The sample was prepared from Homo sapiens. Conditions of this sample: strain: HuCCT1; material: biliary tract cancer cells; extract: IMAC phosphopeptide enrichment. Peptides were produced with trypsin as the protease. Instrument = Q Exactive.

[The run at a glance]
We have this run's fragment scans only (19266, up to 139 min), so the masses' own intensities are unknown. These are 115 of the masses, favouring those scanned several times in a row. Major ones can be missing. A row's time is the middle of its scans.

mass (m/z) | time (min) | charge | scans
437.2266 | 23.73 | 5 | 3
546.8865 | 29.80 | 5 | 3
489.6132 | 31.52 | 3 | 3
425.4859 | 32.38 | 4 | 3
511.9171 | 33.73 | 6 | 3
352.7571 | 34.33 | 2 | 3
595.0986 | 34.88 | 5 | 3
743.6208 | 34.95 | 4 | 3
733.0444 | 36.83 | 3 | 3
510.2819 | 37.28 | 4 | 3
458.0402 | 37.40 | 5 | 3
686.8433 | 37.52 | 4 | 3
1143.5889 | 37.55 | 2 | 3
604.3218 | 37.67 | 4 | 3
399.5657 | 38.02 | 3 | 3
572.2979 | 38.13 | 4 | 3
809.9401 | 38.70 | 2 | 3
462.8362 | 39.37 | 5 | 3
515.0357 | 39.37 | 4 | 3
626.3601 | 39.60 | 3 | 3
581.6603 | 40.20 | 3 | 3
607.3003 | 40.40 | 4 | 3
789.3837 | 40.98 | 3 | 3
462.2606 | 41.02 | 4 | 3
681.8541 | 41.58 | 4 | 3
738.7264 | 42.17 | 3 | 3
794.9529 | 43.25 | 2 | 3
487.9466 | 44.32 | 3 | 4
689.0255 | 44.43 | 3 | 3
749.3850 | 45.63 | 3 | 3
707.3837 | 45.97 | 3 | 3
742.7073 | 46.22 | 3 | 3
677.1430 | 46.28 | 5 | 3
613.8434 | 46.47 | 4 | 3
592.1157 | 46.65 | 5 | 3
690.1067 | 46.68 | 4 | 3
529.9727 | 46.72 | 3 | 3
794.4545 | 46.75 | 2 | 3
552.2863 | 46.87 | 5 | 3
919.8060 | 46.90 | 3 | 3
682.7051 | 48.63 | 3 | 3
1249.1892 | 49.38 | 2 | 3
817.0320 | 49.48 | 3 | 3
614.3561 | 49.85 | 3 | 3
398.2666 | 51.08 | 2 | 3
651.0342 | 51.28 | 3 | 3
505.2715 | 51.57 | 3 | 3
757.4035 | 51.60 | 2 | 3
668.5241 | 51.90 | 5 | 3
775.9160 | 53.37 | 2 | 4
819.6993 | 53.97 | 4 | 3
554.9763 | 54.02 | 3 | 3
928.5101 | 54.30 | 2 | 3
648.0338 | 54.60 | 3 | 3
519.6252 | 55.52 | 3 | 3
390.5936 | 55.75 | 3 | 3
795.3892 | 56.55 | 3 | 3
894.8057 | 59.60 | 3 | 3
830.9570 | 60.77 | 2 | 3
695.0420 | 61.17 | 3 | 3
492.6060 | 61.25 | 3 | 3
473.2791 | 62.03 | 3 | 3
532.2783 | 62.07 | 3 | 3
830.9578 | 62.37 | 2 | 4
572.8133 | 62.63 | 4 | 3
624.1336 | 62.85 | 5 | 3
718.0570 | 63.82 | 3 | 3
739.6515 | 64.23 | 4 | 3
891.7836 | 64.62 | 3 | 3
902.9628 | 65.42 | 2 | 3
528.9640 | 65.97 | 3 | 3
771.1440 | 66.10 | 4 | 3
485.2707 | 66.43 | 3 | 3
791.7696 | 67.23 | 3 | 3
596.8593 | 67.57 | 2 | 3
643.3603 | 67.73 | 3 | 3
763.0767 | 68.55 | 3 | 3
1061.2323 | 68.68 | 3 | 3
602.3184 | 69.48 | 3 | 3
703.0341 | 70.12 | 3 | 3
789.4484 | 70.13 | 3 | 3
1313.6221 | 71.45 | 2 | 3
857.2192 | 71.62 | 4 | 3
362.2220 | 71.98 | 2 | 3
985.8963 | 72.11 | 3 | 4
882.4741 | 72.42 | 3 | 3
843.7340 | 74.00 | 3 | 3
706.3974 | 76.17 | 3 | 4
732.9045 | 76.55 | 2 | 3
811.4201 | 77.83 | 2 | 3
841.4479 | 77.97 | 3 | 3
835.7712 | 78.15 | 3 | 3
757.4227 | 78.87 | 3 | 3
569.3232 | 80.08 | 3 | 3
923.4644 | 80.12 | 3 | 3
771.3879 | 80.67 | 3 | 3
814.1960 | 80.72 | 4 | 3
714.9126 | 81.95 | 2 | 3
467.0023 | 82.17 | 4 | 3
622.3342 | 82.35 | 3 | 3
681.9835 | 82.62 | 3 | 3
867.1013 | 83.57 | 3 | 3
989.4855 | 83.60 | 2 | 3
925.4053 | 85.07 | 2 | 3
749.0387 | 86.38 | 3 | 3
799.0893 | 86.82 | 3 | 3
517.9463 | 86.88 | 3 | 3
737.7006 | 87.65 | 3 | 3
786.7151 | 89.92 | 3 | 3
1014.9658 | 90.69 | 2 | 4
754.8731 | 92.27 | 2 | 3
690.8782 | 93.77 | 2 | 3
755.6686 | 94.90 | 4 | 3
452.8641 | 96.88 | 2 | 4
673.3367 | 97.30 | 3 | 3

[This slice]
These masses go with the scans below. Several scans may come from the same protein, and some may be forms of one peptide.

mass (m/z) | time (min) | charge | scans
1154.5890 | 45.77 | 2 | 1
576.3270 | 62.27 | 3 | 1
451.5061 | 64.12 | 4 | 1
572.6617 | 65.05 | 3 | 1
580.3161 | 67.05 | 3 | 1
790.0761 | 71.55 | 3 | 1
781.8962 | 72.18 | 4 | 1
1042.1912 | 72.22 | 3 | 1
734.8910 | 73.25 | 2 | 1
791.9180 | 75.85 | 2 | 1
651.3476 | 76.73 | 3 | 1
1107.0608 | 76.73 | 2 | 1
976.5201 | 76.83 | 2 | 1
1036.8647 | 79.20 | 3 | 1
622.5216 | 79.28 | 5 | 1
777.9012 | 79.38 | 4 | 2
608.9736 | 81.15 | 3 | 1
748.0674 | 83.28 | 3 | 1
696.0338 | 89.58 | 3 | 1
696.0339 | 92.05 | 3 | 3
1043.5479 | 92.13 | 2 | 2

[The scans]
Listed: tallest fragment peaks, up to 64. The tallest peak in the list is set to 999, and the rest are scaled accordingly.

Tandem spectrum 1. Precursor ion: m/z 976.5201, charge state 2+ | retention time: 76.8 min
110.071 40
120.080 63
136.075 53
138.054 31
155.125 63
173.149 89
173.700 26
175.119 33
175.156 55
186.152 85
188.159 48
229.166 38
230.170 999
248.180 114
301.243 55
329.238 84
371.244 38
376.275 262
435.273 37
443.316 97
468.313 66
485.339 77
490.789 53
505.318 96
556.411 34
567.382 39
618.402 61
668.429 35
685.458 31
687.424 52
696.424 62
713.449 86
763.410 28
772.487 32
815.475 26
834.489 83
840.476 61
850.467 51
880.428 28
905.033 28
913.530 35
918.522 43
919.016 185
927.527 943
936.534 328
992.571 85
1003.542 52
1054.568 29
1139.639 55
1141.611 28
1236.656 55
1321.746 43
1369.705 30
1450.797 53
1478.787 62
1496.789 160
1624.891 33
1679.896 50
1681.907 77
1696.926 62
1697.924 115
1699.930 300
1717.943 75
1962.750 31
Suggested sequence: (+229.16)-VRVESGYFS(+79.97)LEK(+229.16) [confident]
From: Myosin phosphatase Rho-interacting protein (MPRIP, Q6WCQ1)
Peak labels: 376.275 is y1, 505.318 is y2, 618.402 is y3, 329.238 is b1, 485.339 is b2, 713.449 is b4, 687.424 is y4-H3PO4, 834.489 is y5-H3PO4, 1054.568 is y7-H3PO4, 1141.611 is y8-H3PO4, 763.410 is y11-H3PO4 2+, 468.313 is b2-NH3, 567.382 is b3-NH3, 696.424 is b4-NH3, 840.476 is b6-NH3, 1003.542 is b7-NH3, 1236.656 is b9-H3PO4, 1478.787 is b11-H3PO4, 301.243 is a1, 556.411 is a3, 685.458 is a4, 927.527 is prec-H3PO4 2+, 120.080 is imm. F, 136.075 is imm. Y, 230.170 is intact tag

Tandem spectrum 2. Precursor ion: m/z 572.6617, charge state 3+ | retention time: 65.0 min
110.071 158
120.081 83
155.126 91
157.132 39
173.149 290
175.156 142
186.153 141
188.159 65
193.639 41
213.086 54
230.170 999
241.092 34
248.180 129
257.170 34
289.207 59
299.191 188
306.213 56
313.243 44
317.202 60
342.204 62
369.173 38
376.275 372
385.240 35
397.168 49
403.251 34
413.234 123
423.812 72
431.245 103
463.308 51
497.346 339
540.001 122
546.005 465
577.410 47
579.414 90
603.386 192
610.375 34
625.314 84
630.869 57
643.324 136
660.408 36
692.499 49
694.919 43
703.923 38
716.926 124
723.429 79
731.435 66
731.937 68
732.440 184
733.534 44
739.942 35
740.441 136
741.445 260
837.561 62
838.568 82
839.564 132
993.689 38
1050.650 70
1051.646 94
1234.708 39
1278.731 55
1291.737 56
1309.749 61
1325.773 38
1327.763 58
Suggested sequence: (+229.16)-S(+79.97)NPDFLK(+229.16)K(+229.16) [confident]
From: Myosin phosphatase Rho-interacting protein (MPRIP, Q6WCQ1)
Peak labels: 376.275 is y1, 733.534 is y2, 423.812 is y3 2+, 993.689 is y4, 497.346 is y4 2+, 603.386 is y6 2+, 660.408 is y7 2+, 397.168 is b1, 413.234 is b2-H3PO4, 625.314 is b4-H3PO4, 369.173 is a1, 540.001 is prec-H3PO4 3+, 120.081 is imm. F, 230.170 is intact tag

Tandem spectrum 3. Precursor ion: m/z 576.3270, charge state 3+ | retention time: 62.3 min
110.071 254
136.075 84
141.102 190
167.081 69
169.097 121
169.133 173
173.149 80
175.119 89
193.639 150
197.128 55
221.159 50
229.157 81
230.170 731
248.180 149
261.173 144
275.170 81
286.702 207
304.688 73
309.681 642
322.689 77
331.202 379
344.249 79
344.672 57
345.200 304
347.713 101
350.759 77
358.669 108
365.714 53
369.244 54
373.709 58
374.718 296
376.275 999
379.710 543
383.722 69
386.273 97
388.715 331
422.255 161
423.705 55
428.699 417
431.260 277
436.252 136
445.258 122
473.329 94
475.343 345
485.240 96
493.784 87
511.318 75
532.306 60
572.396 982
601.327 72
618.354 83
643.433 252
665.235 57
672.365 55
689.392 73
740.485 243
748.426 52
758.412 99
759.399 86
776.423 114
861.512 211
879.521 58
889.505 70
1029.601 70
Suggested sequence: (+229.16)-RYS(+79.97)ASLPAPVK(+229.16) [confident]
From: Tetratricopeptide repeat protein 39B (TTC39B, Q5VTQ0)
Peak labels: 376.275 is y1, 475.343 is y2, 572.396 is y3, 286.702 is y3 2+, 643.433 is y4, 740.485 is y5, 386.273 is b1, 193.639 is b1 2+, 275.170 is b2 2+, 358.669 is b3 2+, 532.306 is b2-NH3, 618.354 is b3-H3PO4, 309.681 is b3-H3PO4 2+, 689.392 is b4-H3PO4, 345.200 is b4-H3PO4 2+, 776.423 is b5-H3PO4, 388.715 is b5-H3PO4 2+, 428.699 is b5-H2O 2+, 889.505 is b6-H3PO4, 445.258 is b6-H3PO4 2+, 485.240 is b6-H2O 2+, 493.784 is b7-H3PO4 2+, 141.102 is int. PA-CO, 169.097 is int. PA, 169.133 is int. PV-CO, 197.128 is int. PV, 136.075 is imm. Y, 230.170 is intact tag

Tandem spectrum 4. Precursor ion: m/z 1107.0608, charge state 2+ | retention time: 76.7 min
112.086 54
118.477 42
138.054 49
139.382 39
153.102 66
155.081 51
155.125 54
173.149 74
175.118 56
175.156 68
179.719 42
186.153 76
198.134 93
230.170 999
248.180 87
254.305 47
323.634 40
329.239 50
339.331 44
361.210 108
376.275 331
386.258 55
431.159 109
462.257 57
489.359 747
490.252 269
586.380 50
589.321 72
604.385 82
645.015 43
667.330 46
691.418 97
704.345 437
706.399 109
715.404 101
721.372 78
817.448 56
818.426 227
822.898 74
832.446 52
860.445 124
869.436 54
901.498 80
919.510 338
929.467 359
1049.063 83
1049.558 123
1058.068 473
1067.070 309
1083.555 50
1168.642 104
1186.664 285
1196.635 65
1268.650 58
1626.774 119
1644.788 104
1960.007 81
Suggested sequence: (+229.16)-MEVDRS(+79.97)PGLPMSDLK(+229.16) [confident]
From: Myosin phosphatase Rho-interacting protein (MPRIP, Q6WCQ1)
Peak labels: 376.275 is y1, 489.359 is y2, 604.385 is y3, 691.418 is y4, 919.510 is y6, 1186.664 is y9, 361.210 is b1, 490.252 is b2, 589.321 is b3, 704.345 is b4, 860.445 is b5, 586.380 is y3-H2O, 901.498 is y6-H2O, 706.399 is y11-H3PO4 2+, 929.467 is b6-H3PO4, 1196.635 is b9-H3PO4, 1626.774 is b13-H3PO4, 462.257 is a2, 1058.068 is prec-H3PO4 2+, 155.081 is int. PG, 431.159 is int. PMSD, 112.086 is imm. R-NH3, 230.170 is intact tag

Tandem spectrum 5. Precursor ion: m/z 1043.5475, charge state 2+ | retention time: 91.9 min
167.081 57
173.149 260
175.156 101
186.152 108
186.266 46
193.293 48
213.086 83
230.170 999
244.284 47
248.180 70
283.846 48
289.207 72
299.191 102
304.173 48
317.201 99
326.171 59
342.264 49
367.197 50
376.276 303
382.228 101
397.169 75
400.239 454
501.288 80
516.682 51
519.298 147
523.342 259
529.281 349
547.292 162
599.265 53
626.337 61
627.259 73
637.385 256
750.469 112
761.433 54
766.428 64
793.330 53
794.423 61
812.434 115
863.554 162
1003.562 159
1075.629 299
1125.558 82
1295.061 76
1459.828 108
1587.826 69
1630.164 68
Suggested sequence: (+229.16)-ST(+79.97)EPSVTPDLLNFK(+229.16) [possible] / (+229.16)-S(+79.97)TEPSVTPDLLNFK(+229.16) [possible]
From: Myosin phosphatase Rho-interacting protein (MPRIP, Q6WCQ1)
Peak labels for the first candidate: 376.276 is y1, 523.342 is y2, 637.385 is y3, 750.469 is y4, 863.554 is y5, 1075.629 is y7, 1459.828 is y11, 317.201 is b1, 627.259 is b3, 400.239 is b2-H3PO4, 529.281 is b3-H3PO4, 626.337 is b4-H3PO4, 793.330 is b5-H2O, 812.434 is b6-H3PO4, 1125.558 is b9-H3PO4, 289.207 is a1, 599.265 is a3, 213.086 is int. PD, 326.171 is int. PDL, 230.170 is intact tag

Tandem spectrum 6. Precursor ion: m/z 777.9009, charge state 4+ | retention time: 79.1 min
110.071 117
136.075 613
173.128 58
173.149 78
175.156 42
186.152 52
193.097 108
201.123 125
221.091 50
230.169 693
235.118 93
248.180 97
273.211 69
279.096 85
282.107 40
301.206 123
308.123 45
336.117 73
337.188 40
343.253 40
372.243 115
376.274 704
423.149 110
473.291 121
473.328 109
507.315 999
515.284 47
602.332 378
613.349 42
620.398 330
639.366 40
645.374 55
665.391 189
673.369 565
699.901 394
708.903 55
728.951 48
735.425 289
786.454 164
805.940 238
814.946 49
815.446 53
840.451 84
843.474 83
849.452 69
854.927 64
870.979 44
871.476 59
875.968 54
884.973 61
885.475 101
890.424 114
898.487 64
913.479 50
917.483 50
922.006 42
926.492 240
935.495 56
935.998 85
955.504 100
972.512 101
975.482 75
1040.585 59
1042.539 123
Suggested sequence: (+229.16)-AATEALGEK(+229.16)S(+79.97)PDSATVSGYDIMK(+229.16) [confident]
From: Myosin phosphatase Rho-interacting protein (MPRIP, Q6WCQ1)
Peak labels: 376.274 is y1, 507.315 is y2, 620.398 is y3, 735.425 is y4, 898.487 is y5, 955.504 is y6, 1042.539 is y7, 301.206 is b1, 372.243 is b2, 473.291 is b3, 602.332 is b4, 673.369 is b5, 786.454 is b6, 843.474 is b7, 972.512 is b8, 665.391 is b9 2+, 854.927 is b12 2+, 699.901 is b10-H3PO4 2+, 805.940 is b12-H3PO4 2+, 849.452 is b13-H3PO4 2+, 884.973 is b14-H3PO4 2+, 935.495 is b15-H3PO4 2+, 975.482 is b15-H2O 2+, 273.211 is a1, 645.374 is a5, 173.128 is int. TV-CO, 193.097 is int. GY-CO, 201.123 is int. TV, 221.091 is int. GY, 279.096 is int. YD, 308.123 is int. SGY, 336.117 is int. GYD, 423.149 is int. SGYD, 136.075 is imm. Y, 230.169 is intact tag, 885.475 is b14-H3PO4 2+ iso1, 935.998 is b15-H3PO4 2+ iso1

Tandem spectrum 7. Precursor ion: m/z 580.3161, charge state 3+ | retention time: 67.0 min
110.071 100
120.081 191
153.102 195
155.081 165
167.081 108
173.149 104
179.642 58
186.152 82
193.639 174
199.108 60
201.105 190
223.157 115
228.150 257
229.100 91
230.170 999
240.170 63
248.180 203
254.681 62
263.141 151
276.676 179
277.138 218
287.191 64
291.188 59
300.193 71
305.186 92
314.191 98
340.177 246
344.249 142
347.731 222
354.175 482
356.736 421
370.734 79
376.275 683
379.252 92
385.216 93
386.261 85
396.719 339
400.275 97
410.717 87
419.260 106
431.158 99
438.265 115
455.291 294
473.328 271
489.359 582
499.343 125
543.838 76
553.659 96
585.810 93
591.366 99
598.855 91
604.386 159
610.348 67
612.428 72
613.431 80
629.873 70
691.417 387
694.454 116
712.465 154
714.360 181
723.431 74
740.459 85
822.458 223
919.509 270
Relative to scan 4, the neutral mass is about 474.18 Da lighter. The peaks in common include scan 4's y1, y2, y3, y4 and y6.
Suggested sequence: (+229.16)-RS(+79.97)PGLPMSDLK(+229.16) [confident]
From: Myosin phosphatase Rho-interacting protein (MPRIP, Q6WCQ1)
Peak labels: 376.275 is y1, 489.359 is y2, 604.386 is y3, 691.417 is y4, 822.458 is y5, 919.509 is y6, 193.639 is b1 2+, 277.138 is b2 2+, 354.175 is b4 2+, 410.717 is b5 2+, 455.291 is b2-H3PO4, 228.150 is b2-H3PO4 2+, 276.676 is b3-H3PO4 2+, 305.186 is b4-H3PO4 2+, 431.158 is int. PMSD, 230.170 is intact tag

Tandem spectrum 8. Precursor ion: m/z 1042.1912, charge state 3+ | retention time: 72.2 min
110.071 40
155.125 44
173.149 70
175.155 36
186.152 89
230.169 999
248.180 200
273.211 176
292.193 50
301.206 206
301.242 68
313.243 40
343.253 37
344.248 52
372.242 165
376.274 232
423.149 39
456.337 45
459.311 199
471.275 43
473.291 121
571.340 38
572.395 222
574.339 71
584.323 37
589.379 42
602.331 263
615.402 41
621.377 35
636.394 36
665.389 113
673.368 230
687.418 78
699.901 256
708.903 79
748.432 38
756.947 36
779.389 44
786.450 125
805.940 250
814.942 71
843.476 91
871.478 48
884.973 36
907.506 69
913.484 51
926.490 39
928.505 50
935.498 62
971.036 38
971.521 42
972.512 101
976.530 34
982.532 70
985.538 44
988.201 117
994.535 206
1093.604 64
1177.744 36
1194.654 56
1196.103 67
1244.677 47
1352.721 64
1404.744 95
Relative to scan 6, this peptide measures about 15.98 Da heavier. The peaks in common include that scan's b3, b4, b5, b6, b7, b8, b9 2+ and y1.
Suggested sequence: (+229.16)-AATEALGEK(+229.16)S(+79.97)PDSATVSGYDIM(+15.99)K(+229.16) [probable] / (+229.16)-AATEALGEK(+229.16)SPDS(+79.97)ATVSGYDIM(+15.99)K(+229.16) [unlikely]
From: Myosin phosphatase Rho-interacting protein (MPRIP, Q6WCQ1)
Peak labels for the first candidate: 376.274 is y1, 636.394 is y3, 301.206 is b1, 372.242 is b2, 473.291 is b3, 602.331 is b4, 673.368 is b5, 786.450 is b6, 843.476 is b7, 972.512 is b8, 665.389 is b9 2+, 459.311 is y2-CH4SO, 572.395 is y3-CH4SO, 687.418 is y4-CH4SO, 907.506 is y6-CH4SO, 994.535 is y7-CH4SO, 1093.604 is y8-CH4SO, 1194.654 is y9-CH4SO, 1352.721 is y11-CH4SO, 584.323 is b4-H2O, 699.901 is b10-H3PO4 2+, 748.432 is b11-H3PO4 2+, 805.940 is b12-H3PO4 2+, 884.973 is b14-H3PO4 2+, 935.498 is b15-H3PO4 2+, 1196.103 is b20-H3PO4 2+, 273.211 is a1, 344.248 is a2, 574.339 is a4, 423.149 is int. SGYD, 230.169 is intact tag

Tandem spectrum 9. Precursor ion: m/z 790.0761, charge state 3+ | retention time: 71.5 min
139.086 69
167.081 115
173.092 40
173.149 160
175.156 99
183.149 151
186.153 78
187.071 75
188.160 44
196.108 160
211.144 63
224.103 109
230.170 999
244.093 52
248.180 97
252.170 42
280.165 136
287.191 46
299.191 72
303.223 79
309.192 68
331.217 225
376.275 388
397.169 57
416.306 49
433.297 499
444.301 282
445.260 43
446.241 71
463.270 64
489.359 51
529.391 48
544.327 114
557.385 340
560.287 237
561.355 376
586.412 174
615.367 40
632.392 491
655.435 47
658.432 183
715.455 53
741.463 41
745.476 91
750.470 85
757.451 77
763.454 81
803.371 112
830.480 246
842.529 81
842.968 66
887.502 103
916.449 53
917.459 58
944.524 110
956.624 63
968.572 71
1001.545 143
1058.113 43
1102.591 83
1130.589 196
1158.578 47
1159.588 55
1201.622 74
Suggested sequence: (+229.16)-TLLTGDGGGEATGS(+79.97)PLAQGK(+229.16) [probable]
From: Myosin phosphatase Rho-interacting protein (MPRIP, Q6WCQ1)
Peak labels: 376.275 is y1, 433.297 is y2, 561.355 is y3, 632.392 is y4, 745.476 is y5, 842.529 is y6, 331.217 is b1, 444.301 is b2, 557.385 is b3, 658.432 is b4, 715.455 is b5, 830.480 is b6, 887.502 is b7, 944.524 is b8, 1001.545 is b9, 1130.589 is b10, 1201.622 is b11, 544.327 is y3-NH3, 615.367 is y4-NH3, 968.572 is y8-H3PO4, 303.223 is a1, 416.306 is a2, 529.391 is a3, 1102.591 is a10, 173.092 is int. AT, 183.149 is int. PL-CO, 187.071 is int. GE, 211.144 is int. PL, 244.093 is int. GGE, 230.170 is intact tag

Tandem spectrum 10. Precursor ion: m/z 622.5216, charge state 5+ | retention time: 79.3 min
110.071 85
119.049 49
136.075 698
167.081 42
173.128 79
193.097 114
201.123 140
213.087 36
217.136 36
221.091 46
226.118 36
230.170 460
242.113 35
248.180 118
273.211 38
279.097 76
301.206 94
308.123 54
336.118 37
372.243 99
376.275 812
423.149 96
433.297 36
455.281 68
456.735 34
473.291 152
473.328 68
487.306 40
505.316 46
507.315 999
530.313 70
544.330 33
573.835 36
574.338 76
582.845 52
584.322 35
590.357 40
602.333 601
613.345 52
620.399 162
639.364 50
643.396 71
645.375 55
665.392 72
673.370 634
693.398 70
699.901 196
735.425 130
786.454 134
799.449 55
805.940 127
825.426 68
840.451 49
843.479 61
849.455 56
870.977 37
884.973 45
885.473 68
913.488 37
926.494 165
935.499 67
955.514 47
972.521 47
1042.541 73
The same neutral mass as scan 6, at another charge and at about the same time. The peaks in common include that scan's b8, b9 2+, y1, y2, y3, y4, y6 and y7.
Suggested sequence: (+229.16)-AATEALGEK(+229.16)S(+79.97)PDSATVSGYDIMK(+229.16) [confident]
From: Myosin phosphatase Rho-interacting protein (MPRIP, Q6WCQ1)
Peak labels: 376.275 is y1, 507.315 is y2, 620.399 is y3, 735.425 is y4, 955.514 is y6, 1042.541 is y7, 301.206 is b1, 372.243 is b2, 473.291 is b3, 602.333 is b4, 673.370 is b5, 786.454 is b6, 843.479 is b7, 972.521 is b8, 665.392 is b9 2+, 455.281 is b3-H2O, 584.322 is b4-H2O, 699.901 is b10-H3PO4 2+, 805.940 is b12-H3PO4 2+, 849.455 is b13-H3PO4 2+, 884.973 is b14-H3PO4 2+, 935.499 is b15-H3PO4 2+, 273.211 is a1, 574.338 is a4, 645.375 is a5, 173.128 is int. TV-CO, 193.097 is int. GY-CO, 201.123 is int. TV, 213.087 is int. PD, 221.091 is int. GY, 279.097 is int. YD, 308.123 is int. SGY, 336.118 is int. GYD, 423.149 is int. SGYD, 487.306 is int. EK(+229.16), 544.330 is int. GEK(+229.16), 136.075 is imm. Y, 230.170 is intact tag, 885.473 is b14-H3PO4 2+ iso1

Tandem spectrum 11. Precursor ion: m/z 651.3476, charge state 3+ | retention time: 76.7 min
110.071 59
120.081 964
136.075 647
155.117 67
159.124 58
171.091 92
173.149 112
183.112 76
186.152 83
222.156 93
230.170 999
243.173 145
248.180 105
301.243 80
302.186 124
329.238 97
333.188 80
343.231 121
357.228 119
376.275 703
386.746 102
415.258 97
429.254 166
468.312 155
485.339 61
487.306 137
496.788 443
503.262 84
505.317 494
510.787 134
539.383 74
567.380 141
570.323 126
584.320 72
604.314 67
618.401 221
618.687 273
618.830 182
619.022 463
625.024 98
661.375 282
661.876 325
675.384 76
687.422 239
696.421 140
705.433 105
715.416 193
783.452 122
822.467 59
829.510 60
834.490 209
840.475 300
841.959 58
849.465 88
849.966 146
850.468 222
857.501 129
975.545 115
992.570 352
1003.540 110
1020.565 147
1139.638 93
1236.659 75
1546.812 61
Same neutral mass as scan 1, in a different charge state and at about the same time. Recurring here: scan 1's b1, b2, y1, y2 and y3.
Suggested sequence: (+229.16)-VRVESGYFS(+79.97)LEK(+229.16) [confident]
From: Myosin phosphatase Rho-interacting protein (MPRIP, Q6WCQ1)
Peak labels: 376.275 is y1, 505.317 is y2, 618.401 is y3, 329.238 is b1, 485.339 is b2, 243.173 is b2 2+, 357.228 is b4 2+, 857.501 is b6, 429.254 is b6 2+, 1020.565 is b7, 510.787 is b7 2+, 584.320 is b8 2+, 487.306 is y2-H2O, 687.422 is y4-H3PO4, 834.490 is y5-H3PO4, 468.312 is b2-NH3, 567.380 is b3-NH3, 696.421 is b4-NH3, 783.452 is b5-NH3, 840.475 is b6-NH3, 1003.540 is b7-NH3, 1236.659 is b9-H3PO4, 618.830 is b9-H3PO4 2+, 301.243 is a1, 829.510 is a6, 992.570 is a7, 618.687 is prec-H3PO4 3+, 120.081 is imm. F, 136.075 is imm. Y, 230.170 is intact tag, 619.022 is prec-H3PO4 3+ iso1

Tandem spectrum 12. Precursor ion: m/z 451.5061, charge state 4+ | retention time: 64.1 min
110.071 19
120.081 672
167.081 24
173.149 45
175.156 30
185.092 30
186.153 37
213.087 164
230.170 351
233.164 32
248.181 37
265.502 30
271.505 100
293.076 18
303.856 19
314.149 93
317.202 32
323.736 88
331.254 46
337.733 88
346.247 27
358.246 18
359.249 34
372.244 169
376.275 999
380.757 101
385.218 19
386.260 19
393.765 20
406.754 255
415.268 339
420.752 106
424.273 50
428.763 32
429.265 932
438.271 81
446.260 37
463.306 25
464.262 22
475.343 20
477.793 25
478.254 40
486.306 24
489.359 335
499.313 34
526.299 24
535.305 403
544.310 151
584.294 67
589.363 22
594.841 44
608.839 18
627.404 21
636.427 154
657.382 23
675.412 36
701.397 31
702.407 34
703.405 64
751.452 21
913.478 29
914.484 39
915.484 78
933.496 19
Suggested sequence: (+229.16)-SK(+229.16)S(+79.97)NPDFLK(+229.16) [confident]
From: Myosin phosphatase Rho-interacting protein (MPRIP, Q6WCQ1)
Peak labels: 376.275 is y1, 489.359 is y2, 636.427 is y3, 751.452 is y4, 317.202 is b1, 337.733 is b2 2+, 478.254 is b4 2+, 584.294 is b6 2+, 359.249 is y1-NH3, 372.244 is b3-H3PO4 2+, 429.265 is b4-H3PO4 2+, 477.793 is b5-H3PO4 2+, 535.305 is b6-H3PO4 2+, 608.839 is b7-H3PO4 2+, 185.092 is int. PD-CO, 213.087 is int. PD, 120.081 is imm. F, 230.170 is intact tag

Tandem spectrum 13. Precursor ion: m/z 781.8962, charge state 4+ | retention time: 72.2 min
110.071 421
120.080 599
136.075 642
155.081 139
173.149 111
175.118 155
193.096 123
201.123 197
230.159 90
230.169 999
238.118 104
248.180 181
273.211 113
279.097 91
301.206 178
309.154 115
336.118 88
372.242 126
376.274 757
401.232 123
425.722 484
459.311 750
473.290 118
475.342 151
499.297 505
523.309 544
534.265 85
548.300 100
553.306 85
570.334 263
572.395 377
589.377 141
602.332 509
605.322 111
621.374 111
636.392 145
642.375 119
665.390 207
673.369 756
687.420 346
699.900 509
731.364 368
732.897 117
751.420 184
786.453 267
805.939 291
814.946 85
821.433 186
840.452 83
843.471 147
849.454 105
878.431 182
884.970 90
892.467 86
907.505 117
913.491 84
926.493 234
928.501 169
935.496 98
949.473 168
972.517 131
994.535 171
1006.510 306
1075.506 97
Same neutral mass as scan 8, in a different charge state and at about the same time. Shared peaks include that scan's b4, b5, b6, b7, b8, b9 2+, y1 and y3.
Suggested sequence: (+229.16)-AATEALGEK(+229.16)S(+79.97)PDSATVSGYDIM(+15.99)K(+229.16) [confident]
From: Myosin phosphatase Rho-interacting protein (MPRIP, Q6WCQ1)
Peak labels: 376.274 is y1, 523.309 is y2, 636.392 is y3, 751.420 is y4, 301.206 is b1, 372.242 is b2, 473.290 is b3, 602.332 is b4, 673.369 is b5, 786.453 is b6, 843.471 is b7, 972.517 is b8, 665.390 is b9 2+, 459.311 is y2-CH4SO, 572.395 is y3-CH4SO, 687.420 is y4-CH4SO, 907.505 is y6-CH4SO, 994.535 is y7-CH4SO, 699.900 is b10-H3PO4 2+, 805.939 is b12-H3PO4 2+, 849.454 is b13-H3PO4 2+, 884.970 is b14-H3PO4 2+, 935.496 is b15-H3PO4 2+, 273.211 is a1, 336.118 is int. GYD, 136.075 is imm. Y, 230.169 is intact tag

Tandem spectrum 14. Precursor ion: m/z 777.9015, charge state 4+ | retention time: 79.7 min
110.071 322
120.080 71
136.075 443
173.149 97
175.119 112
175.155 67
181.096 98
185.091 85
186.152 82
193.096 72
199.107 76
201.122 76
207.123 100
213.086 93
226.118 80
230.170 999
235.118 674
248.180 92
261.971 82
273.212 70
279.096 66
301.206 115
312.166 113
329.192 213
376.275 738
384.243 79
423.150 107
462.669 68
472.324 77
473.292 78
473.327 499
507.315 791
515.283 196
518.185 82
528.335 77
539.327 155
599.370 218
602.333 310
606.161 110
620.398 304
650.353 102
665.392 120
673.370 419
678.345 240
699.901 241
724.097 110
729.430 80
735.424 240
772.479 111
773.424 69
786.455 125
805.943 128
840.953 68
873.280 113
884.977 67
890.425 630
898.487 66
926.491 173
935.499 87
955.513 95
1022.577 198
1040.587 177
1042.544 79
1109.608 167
Same precursor as scan 6. The peaks in common include scan 6's b9 2+, y1, y2, y3, y4, y5, y6 and y7.
Suggested sequence: (+229.16)-AATEALGEK(+229.16)S(+79.97)PDSATVSGYDIMK(+229.16) [confident]
From: Myosin phosphatase Rho-interacting protein (MPRIP, Q6WCQ1)
Peak labels: 376.275 is y1, 507.315 is y2, 620.398 is y3, 735.424 is y4, 898.487 is y5, 955.513 is y6, 1042.544 is y7, 301.206 is b1, 473.292 is b3, 602.333 is b4, 673.370 is b5, 786.455 is b6, 665.392 is b9 2+, 699.901 is b10-H3PO4 2+, 805.943 is b12-H3PO4 2+, 884.977 is b14-H3PO4 2+, 935.499 is b15-H3PO4 2+, 273.212 is a1, 423.150 is int. SGYD, 136.075 is imm. Y, 230.170 is intact tag

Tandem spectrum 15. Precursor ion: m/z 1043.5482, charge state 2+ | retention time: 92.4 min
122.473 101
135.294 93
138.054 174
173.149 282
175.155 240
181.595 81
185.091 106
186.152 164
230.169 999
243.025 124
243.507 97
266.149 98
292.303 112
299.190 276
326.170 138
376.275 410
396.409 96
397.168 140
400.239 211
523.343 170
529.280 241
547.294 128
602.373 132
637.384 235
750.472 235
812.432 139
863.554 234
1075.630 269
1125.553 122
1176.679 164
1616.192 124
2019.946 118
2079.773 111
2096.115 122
Suggested sequence: (+229.16)-S(+79.97)TEPSVTPDLLNFK(+229.16) [probable]
From: Myosin phosphatase Rho-interacting protein (MPRIP, Q6WCQ1)
Peak labels: 376.275 is y1, 523.343 is y2, 637.384 is y3, 750.472 is y4, 863.554 is y5, 1075.630 is y7, 1176.679 is y8, 397.168 is b1, 400.239 is b2-H3PO4, 529.280 is b3-H3PO4, 812.432 is b6-H3PO4, 1125.553 is b9-H3PO4, 326.170 is int. PDL, 230.169 is intact tag

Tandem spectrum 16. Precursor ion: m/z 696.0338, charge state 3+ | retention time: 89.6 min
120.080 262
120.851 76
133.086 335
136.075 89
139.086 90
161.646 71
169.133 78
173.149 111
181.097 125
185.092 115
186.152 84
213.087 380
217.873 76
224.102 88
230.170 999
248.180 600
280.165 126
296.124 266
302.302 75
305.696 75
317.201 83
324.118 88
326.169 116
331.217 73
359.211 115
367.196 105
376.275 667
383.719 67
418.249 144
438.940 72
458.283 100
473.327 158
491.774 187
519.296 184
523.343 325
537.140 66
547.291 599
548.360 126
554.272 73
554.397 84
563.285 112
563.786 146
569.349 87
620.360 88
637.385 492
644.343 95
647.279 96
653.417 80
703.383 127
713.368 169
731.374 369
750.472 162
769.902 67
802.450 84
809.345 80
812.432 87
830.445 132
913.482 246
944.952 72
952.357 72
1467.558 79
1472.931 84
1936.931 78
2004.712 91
The same neutral mass as scan 15, at another charge, but 3 min earlier. A modification may sit on another residue here, which would move the fragments between the two sites. Shared peaks include scan 15's y1, y2, y3 and y4.
Suggested sequence: (+229.16)-STEPSVT(+79.97)PDLLNFK(+229.16) [confident]
From: Myosin phosphatase Rho-interacting protein (MPRIP, Q6WCQ1)
Peak labels: 376.275 is y1, 523.343 is y2, 637.385 is y3, 750.472 is y4, 317.201 is b1, 418.249 is b2, 547.291 is b3, 644.343 is b4, 731.374 is b5, 830.445 is b6, 620.360 is y3-NH3, 713.368 is b5-H2O, 812.432 is b6-H2O, 913.482 is b7-H3PO4, 519.296 is a3, 703.383 is a5, 802.450 is a6, 326.169 is int. PDL, 120.080 is imm. F, 230.170 is intact tag

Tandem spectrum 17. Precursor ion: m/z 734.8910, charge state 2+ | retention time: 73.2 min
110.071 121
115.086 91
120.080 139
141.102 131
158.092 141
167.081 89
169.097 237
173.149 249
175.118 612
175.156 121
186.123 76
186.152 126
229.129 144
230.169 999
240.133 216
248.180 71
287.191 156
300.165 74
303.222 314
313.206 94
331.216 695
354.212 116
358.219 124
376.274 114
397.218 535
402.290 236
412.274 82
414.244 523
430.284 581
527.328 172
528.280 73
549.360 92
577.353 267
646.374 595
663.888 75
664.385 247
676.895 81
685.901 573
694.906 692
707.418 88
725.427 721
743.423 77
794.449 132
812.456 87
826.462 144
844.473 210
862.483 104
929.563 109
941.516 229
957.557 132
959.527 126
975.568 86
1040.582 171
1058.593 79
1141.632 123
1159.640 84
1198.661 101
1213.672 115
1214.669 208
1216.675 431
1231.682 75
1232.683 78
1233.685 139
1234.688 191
Suggested sequence: (+229.16)-TVFS(+79.97)PTLPAAR [likely] / (+229.16)-TVFSPT(+79.97)LPAAR [unlikely]
From: Zinc finger CCCH-type antiviral protein 1 (ZC3HAV1, Q7Z2W4)
Peak labels for the first candidate: 175.118 is y1, 414.244 is y4, 527.328 is y5, 725.427 is y7, 331.216 is b1, 430.284 is b2, 577.353 is b3, 158.092 is y1-NH3, 229.129 is y2-NH3, 300.165 is y3-NH3, 397.218 is y4-NH3, 707.418 is y7-H2O, 354.212 is y7-H2O 2+, 794.449 is y8-H3PO4, 941.516 is y9-H3PO4, 1040.582 is y10-H3PO4, 412.274 is b2-H2O, 646.374 is b4-H3PO4, 743.423 is b5-H3PO4, 844.473 is b6-H3PO4, 957.557 is b7-H3PO4, 303.222 is a1, 402.290 is a2, 549.360 is a3, 685.901 is prec-H3PO4 2+, 141.102 is int. PA-CO, 169.097 is int. PA, 240.133 is int. PAA, 120.080 is imm. F, 230.169 is intact tag

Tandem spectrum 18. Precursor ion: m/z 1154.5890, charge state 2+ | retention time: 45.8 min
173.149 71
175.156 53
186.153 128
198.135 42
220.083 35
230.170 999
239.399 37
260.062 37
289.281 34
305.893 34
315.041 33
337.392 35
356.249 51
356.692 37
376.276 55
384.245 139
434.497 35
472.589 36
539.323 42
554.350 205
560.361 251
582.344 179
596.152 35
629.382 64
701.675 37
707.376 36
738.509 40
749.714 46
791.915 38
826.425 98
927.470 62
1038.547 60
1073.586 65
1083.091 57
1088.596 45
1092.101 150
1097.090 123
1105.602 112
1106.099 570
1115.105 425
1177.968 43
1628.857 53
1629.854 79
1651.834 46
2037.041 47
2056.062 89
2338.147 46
Suggested sequence: (+229.16)-PGPTPSGTNVGSSGRS(+79.97)PSK(+229.16) [likely]
From: Protein transport protein Sec61 subunit beta (SEC61B, P60468), if the peptide is right
Peak labels: 376.276 is y1, 560.361 is y3, 384.245 is b2, 582.344 is b4, 1038.547 is b9, 629.382 is y4-H3PO4, 1073.586 is y9-H3PO4, 1628.857 is y15-H3PO4, 356.249 is a2, 554.350 is a4, 1105.602 is prec-H3PO4 2+, 230.170 is intact tag, 1629.854 is y15-H3PO4 iso1

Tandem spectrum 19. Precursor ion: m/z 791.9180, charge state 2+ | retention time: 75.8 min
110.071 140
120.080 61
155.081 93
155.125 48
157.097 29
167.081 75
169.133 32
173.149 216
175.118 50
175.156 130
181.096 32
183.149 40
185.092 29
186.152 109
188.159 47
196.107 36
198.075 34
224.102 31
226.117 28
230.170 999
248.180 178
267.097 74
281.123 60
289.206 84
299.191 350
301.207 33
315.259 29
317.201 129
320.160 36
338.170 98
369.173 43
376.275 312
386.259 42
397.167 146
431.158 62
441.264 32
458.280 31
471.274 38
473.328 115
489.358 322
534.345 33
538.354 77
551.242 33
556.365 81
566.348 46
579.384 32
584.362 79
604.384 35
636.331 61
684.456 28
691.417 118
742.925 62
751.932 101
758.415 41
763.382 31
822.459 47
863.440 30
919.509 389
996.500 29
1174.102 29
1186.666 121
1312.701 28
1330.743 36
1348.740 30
Compared with scan 7, this peptide measures about 156.11 Da lighter. Recurring here: scan 7's y1, y2, y3, y4, y5 and y6.
Suggested sequence: (+229.16)-S(+79.97)PGLPMSDLK(+229.16) [confident]
From: Myosin phosphatase Rho-interacting protein (MPRIP, Q6WCQ1)
Peak labels: 376.275 is y1, 489.358 is y2, 604.384 is y3, 691.417 is y4, 822.459 is y5, 919.509 is y6, 1186.666 is y9, 397.167 is b1, 551.242 is b3, 566.348 is b4-H3PO4, 996.500 is b8-H3PO4, 369.173 is a1, 742.925 is prec-H3PO4 2+, 431.158 is int. PMSD, 230.170 is intact tag

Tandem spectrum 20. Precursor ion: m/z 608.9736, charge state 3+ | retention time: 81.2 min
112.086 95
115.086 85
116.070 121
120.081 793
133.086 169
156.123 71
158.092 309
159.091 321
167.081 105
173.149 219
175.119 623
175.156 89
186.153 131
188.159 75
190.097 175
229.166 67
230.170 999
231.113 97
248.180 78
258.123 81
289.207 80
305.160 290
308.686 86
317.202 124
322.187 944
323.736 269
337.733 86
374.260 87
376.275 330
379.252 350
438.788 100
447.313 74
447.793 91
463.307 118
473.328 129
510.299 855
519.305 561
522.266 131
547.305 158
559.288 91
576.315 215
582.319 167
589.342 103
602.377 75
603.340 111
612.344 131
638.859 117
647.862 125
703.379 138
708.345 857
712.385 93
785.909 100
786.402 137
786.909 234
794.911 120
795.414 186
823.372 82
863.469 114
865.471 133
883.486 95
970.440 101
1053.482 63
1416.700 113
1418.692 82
Suggested sequence: (+229.16)-SK(+229.16)T(+79.97)FDWAEFR [confident]
From: Myosin phosphatase Rho-interacting protein (MPRIP, Q6WCQ1)
Peak labels: 175.119 is y1, 322.187 is y2, 522.266 is y4, 708.345 is y5, 823.372 is y6, 970.440 is y7, 317.202 is b1, 337.733 is b2 2+, 559.288 is b5 2+, 158.092 is y1-NH3, 305.160 is y2-NH3, 1053.482 is y8-H3PO4, 379.252 is b3-H3PO4 2+, 510.299 is b5-H3PO4 2+, 603.340 is b6-H3PO4 2+, 638.859 is b7-H3PO4 2+, 703.379 is b8-H3PO4 2+, 289.207 is a1, 576.315 is prec-H3PO4 3+, 258.123 is int. WA, 112.086 is imm. R-NH3, 120.081 is imm. F, 159.091 is imm. W, 230.170 is intact tag

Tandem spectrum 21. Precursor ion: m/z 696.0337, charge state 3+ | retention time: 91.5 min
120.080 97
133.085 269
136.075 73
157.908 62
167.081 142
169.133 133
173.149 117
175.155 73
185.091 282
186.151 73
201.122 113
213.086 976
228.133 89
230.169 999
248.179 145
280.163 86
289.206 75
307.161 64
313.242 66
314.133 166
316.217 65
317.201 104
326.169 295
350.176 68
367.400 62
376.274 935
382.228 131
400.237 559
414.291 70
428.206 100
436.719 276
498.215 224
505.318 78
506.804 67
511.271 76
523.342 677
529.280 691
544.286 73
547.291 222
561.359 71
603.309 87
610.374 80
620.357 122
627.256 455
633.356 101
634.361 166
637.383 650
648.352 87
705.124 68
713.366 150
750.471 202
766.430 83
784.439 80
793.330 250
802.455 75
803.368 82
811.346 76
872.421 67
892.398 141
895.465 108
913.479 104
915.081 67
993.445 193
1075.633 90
The same precursor as scan 16, but 2 min later. A modification may sit on another residue here, which would move the fragments between the two sites. Shared peaks include that scan's b1, y1, y2, y3 and y4.
Suggested sequence: (+229.16)-ST(+79.97)EPSVTPDLLNFK(+229.16) [probable] / (+229.16)-S(+79.97)TEPSVTPDLLNFK(+229.16) [unlikely]
From: Myosin phosphatase Rho-interacting protein (MPRIP, Q6WCQ1)
Peak labels for the first candidate: 376.274 is y1, 523.342 is y2, 637.383 is y3, 750.471 is y4, 1075.633 is y7, 317.201 is b1, 498.215 is b2, 627.256 is b3, 811.346 is b5, 620.357 is y3-NH3, 400.237 is b2-H3PO4, 529.280 is b3-H3PO4, 713.366 is b5-H3PO4, 793.330 is b5-H2O, 892.398 is b6-H2O, 913.479 is b7-H3PO4, 993.445 is b7-H2O, 289.206 is a1, 167.081 is int. PS-H2O, 185.091 is int. PS, 201.122 is int. VT, 213.086 is int. PD, 228.133 is int. LN, 314.133 is int. EPS, 326.169 is int. PDL, 120.080 is imm. F, 230.169 is intact tag

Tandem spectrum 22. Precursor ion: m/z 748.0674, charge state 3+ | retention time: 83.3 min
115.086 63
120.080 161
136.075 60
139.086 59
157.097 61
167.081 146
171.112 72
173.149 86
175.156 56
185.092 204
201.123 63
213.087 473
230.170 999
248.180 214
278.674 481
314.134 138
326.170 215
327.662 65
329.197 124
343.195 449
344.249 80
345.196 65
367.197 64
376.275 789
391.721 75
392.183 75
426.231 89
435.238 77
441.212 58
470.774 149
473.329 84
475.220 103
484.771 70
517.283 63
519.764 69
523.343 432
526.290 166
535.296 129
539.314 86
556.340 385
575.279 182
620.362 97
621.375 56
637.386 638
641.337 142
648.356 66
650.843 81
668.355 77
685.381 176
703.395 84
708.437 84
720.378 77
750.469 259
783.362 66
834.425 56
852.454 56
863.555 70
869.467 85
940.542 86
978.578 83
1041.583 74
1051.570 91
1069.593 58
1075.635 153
Compared with scan 15, the neutral mass is about 156.10 Da heavier. Recurring here: that scan's y1, y2, y3, y4, y5 and y7.
Suggested sequence: (+229.16)-RST(+79.97)EPSVTPDLLNFK(+229.16) [likely] / (+229.16)-RS(+79.97)TEPSVTPDLLNFK(+229.16) [unlikely]
From: Myosin phosphatase Rho-interacting protein (MPRIP, Q6WCQ1)
Peak labels for the first candidate: 376.275 is y1, 523.343 is y2, 637.386 is y3, 750.469 is y4, 863.555 is y5, 978.578 is y6, 1075.635 is y7, 327.662 is b3 2+, 783.362 is b4, 392.183 is b4 2+, 620.362 is y3-NH3, 556.340 is b3-H3PO4, 278.674 is b3-H3PO4 2+, 685.381 is b4-H3PO4, 343.195 is b4-H3PO4 2+, 391.721 is b5-H3PO4 2+, 869.467 is b6-H3PO4, 435.238 is b6-H3PO4 2+, 475.220 is b6-H2O 2+, 484.771 is b7-H3PO4 2+, 535.296 is b8-H3PO4 2+, 575.279 is b8-H2O 2+, 641.337 is b10-H3PO4 2+, 157.097 is int. PS-CO, 167.081 is int. PS-H2O, 185.092 is int. PS, 201.123 is int. VT, 213.087 is int. PD, 314.134 is int. EPS, 326.170 is int. PDL, 120.080 is imm. F, 230.170 is intact tag

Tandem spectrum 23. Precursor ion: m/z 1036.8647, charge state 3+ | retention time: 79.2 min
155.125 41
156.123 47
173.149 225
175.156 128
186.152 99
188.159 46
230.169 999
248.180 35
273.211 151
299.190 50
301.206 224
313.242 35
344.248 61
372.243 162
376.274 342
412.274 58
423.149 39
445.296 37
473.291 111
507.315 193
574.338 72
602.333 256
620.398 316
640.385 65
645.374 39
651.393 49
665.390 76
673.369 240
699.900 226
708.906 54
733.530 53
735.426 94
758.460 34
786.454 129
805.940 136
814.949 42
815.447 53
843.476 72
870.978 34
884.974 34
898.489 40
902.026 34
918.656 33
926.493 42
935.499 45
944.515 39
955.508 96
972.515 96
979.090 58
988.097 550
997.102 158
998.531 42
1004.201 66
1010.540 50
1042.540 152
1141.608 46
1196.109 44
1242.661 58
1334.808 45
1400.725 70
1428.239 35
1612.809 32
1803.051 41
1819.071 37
Same neutral mass as scan 10, in a different charge state and at about the same time. Shared peaks include scan 10's b8, b9 2+, y1, y2, y3, y4, y6 and y7.
Suggested sequence: (+229.16)-AATEALGEK(+229.16)S(+79.97)PDSATVSGYDIMK(+229.16) [confident]
From: Myosin phosphatase Rho-interacting protein (MPRIP, Q6WCQ1)
Peak labels: 376.274 is y1, 507.315 is y2, 620.398 is y3, 735.426 is y4, 898.489 is y5, 955.508 is y6, 1042.540 is y7, 1141.608 is y8, 1242.661 is y9, 1400.725 is y11, 1612.809 is y13, 301.206 is b1, 372.243 is b2, 473.291 is b3, 602.333 is b4, 673.369 is b5, 786.454 is b6, 843.476 is b7, 972.515 is b8, 665.390 is b9 2+, 699.900 is b10-H3PO4 2+, 805.940 is b12-H3PO4 2+, 884.974 is b14-H3PO4 2+, 935.499 is b15-H3PO4 2+, 1196.109 is b20-H3PO4 2+, 273.211 is a1, 344.248 is a2, 445.296 is a3, 574.338 is a4, 645.374 is a5, 758.460 is a6, 944.515 is a8, 1004.201 is prec-H3PO4 3+, 423.149 is int. SGYD, 230.169 is intact tag

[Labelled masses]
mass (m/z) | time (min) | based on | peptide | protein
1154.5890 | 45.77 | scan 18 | (+229.16)-PGPTPSGTNVGSSGRS(+79.97)PSK(+229.16) (uncertain) | SEC61B, if the peptide is right
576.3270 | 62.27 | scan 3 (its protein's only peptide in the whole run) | (+229.16)-RYS(+79.97)ASLPAPVK(+229.16) | TTC39B (rests on one peptide)
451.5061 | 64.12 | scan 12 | (+229.16)-SK(+229.16)S(+79.97)NPDFLK(+229.16) | MPRIP
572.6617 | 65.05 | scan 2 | (+229.16)-S(+79.97)NPDFLK(+229.16)K(+229.16) | MPRIP
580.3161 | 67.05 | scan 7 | (+229.16)-RS(+79.97)PGLPMSDLK(+229.16) | MPRIP
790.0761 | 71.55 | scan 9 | (+229.16)-TLLTGDGGGEATGS(+79.97)PLAQGK(+229.16) | MPRIP
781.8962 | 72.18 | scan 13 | (+229.16)-AATEALGEK(+229.16)S(+79.97)PDSATVSGYDIM(+15.99)K(+229.16) | MPRIP
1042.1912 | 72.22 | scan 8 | (+229.16)-AATEALGEK(+229.16)S(+79.97)PDSATVSGYDIM(+15.99)K(+229.16) (site uncertain) | MPRIP
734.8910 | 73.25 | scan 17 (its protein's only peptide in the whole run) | (+229.16)-TVFS(+79.97)PTLPAAR (site uncertain) | ZC3HAV1 (rests on one peptide)
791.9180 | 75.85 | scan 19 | (+229.16)-S(+79.97)PGLPMSDLK(+229.16) | MPRIP
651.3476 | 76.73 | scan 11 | (+229.16)-VRVESGYFS(+79.97)LEK(+229.16) | MPRIP
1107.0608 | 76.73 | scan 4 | (+229.16)-MEVDRS(+79.97)PGLPMSDLK(+229.16) | MPRIP
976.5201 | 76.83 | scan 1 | (+229.16)-VRVESGYFS(+79.97)LEK(+229.16) | MPRIP
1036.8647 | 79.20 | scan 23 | (+229.16)-AATEALGEK(+229.16)S(+79.97)PDSATVSGYDIMK(+229.16) | MPRIP
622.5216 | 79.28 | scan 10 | (+229.16)-AATEALGEK(+229.16)S(+79.97)PDSATVSGYDIMK(+229.16) | MPRIP
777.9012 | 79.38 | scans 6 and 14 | (+229.16)-AATEALGEK(+229.16)S(+79.97)PDSATVSGYDIMK(+229.16) | MPRIP
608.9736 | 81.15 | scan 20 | (+229.16)-SK(+229.16)T(+79.97)FDWAEFR | MPRIP
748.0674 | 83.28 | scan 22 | (+229.16)-RST(+79.97)EPSVTPDLLNFK(+229.16) (site uncertain) | MPRIP
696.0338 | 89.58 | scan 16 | (+229.16)-STEPSVT(+79.97)PDLLNFK(+229.16) | MPRIP
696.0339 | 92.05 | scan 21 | (+229.16)-ST(+79.97)EPSVTPDLLNFK(+229.16) (site uncertain) | MPRIP
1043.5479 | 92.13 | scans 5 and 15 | (+229.16)-S(+79.97)TEPSVTPDLLNFK(+229.16) | MPRIP

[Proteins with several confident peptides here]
- Scans 1, 2, 4, 5, 6, 7, 8, 9, 10, 11, 12, 13, 14, 15, 16, 19, 20, 21, 22 and 23: 11 peptides of Myosin phosphatase Rho-interacting protein (MPRIP, Q6WCQ1). These scans cover residues 261-272, 376-390, 540-549, 614-628, 878-897 and 968-1000 of its 1025 residues.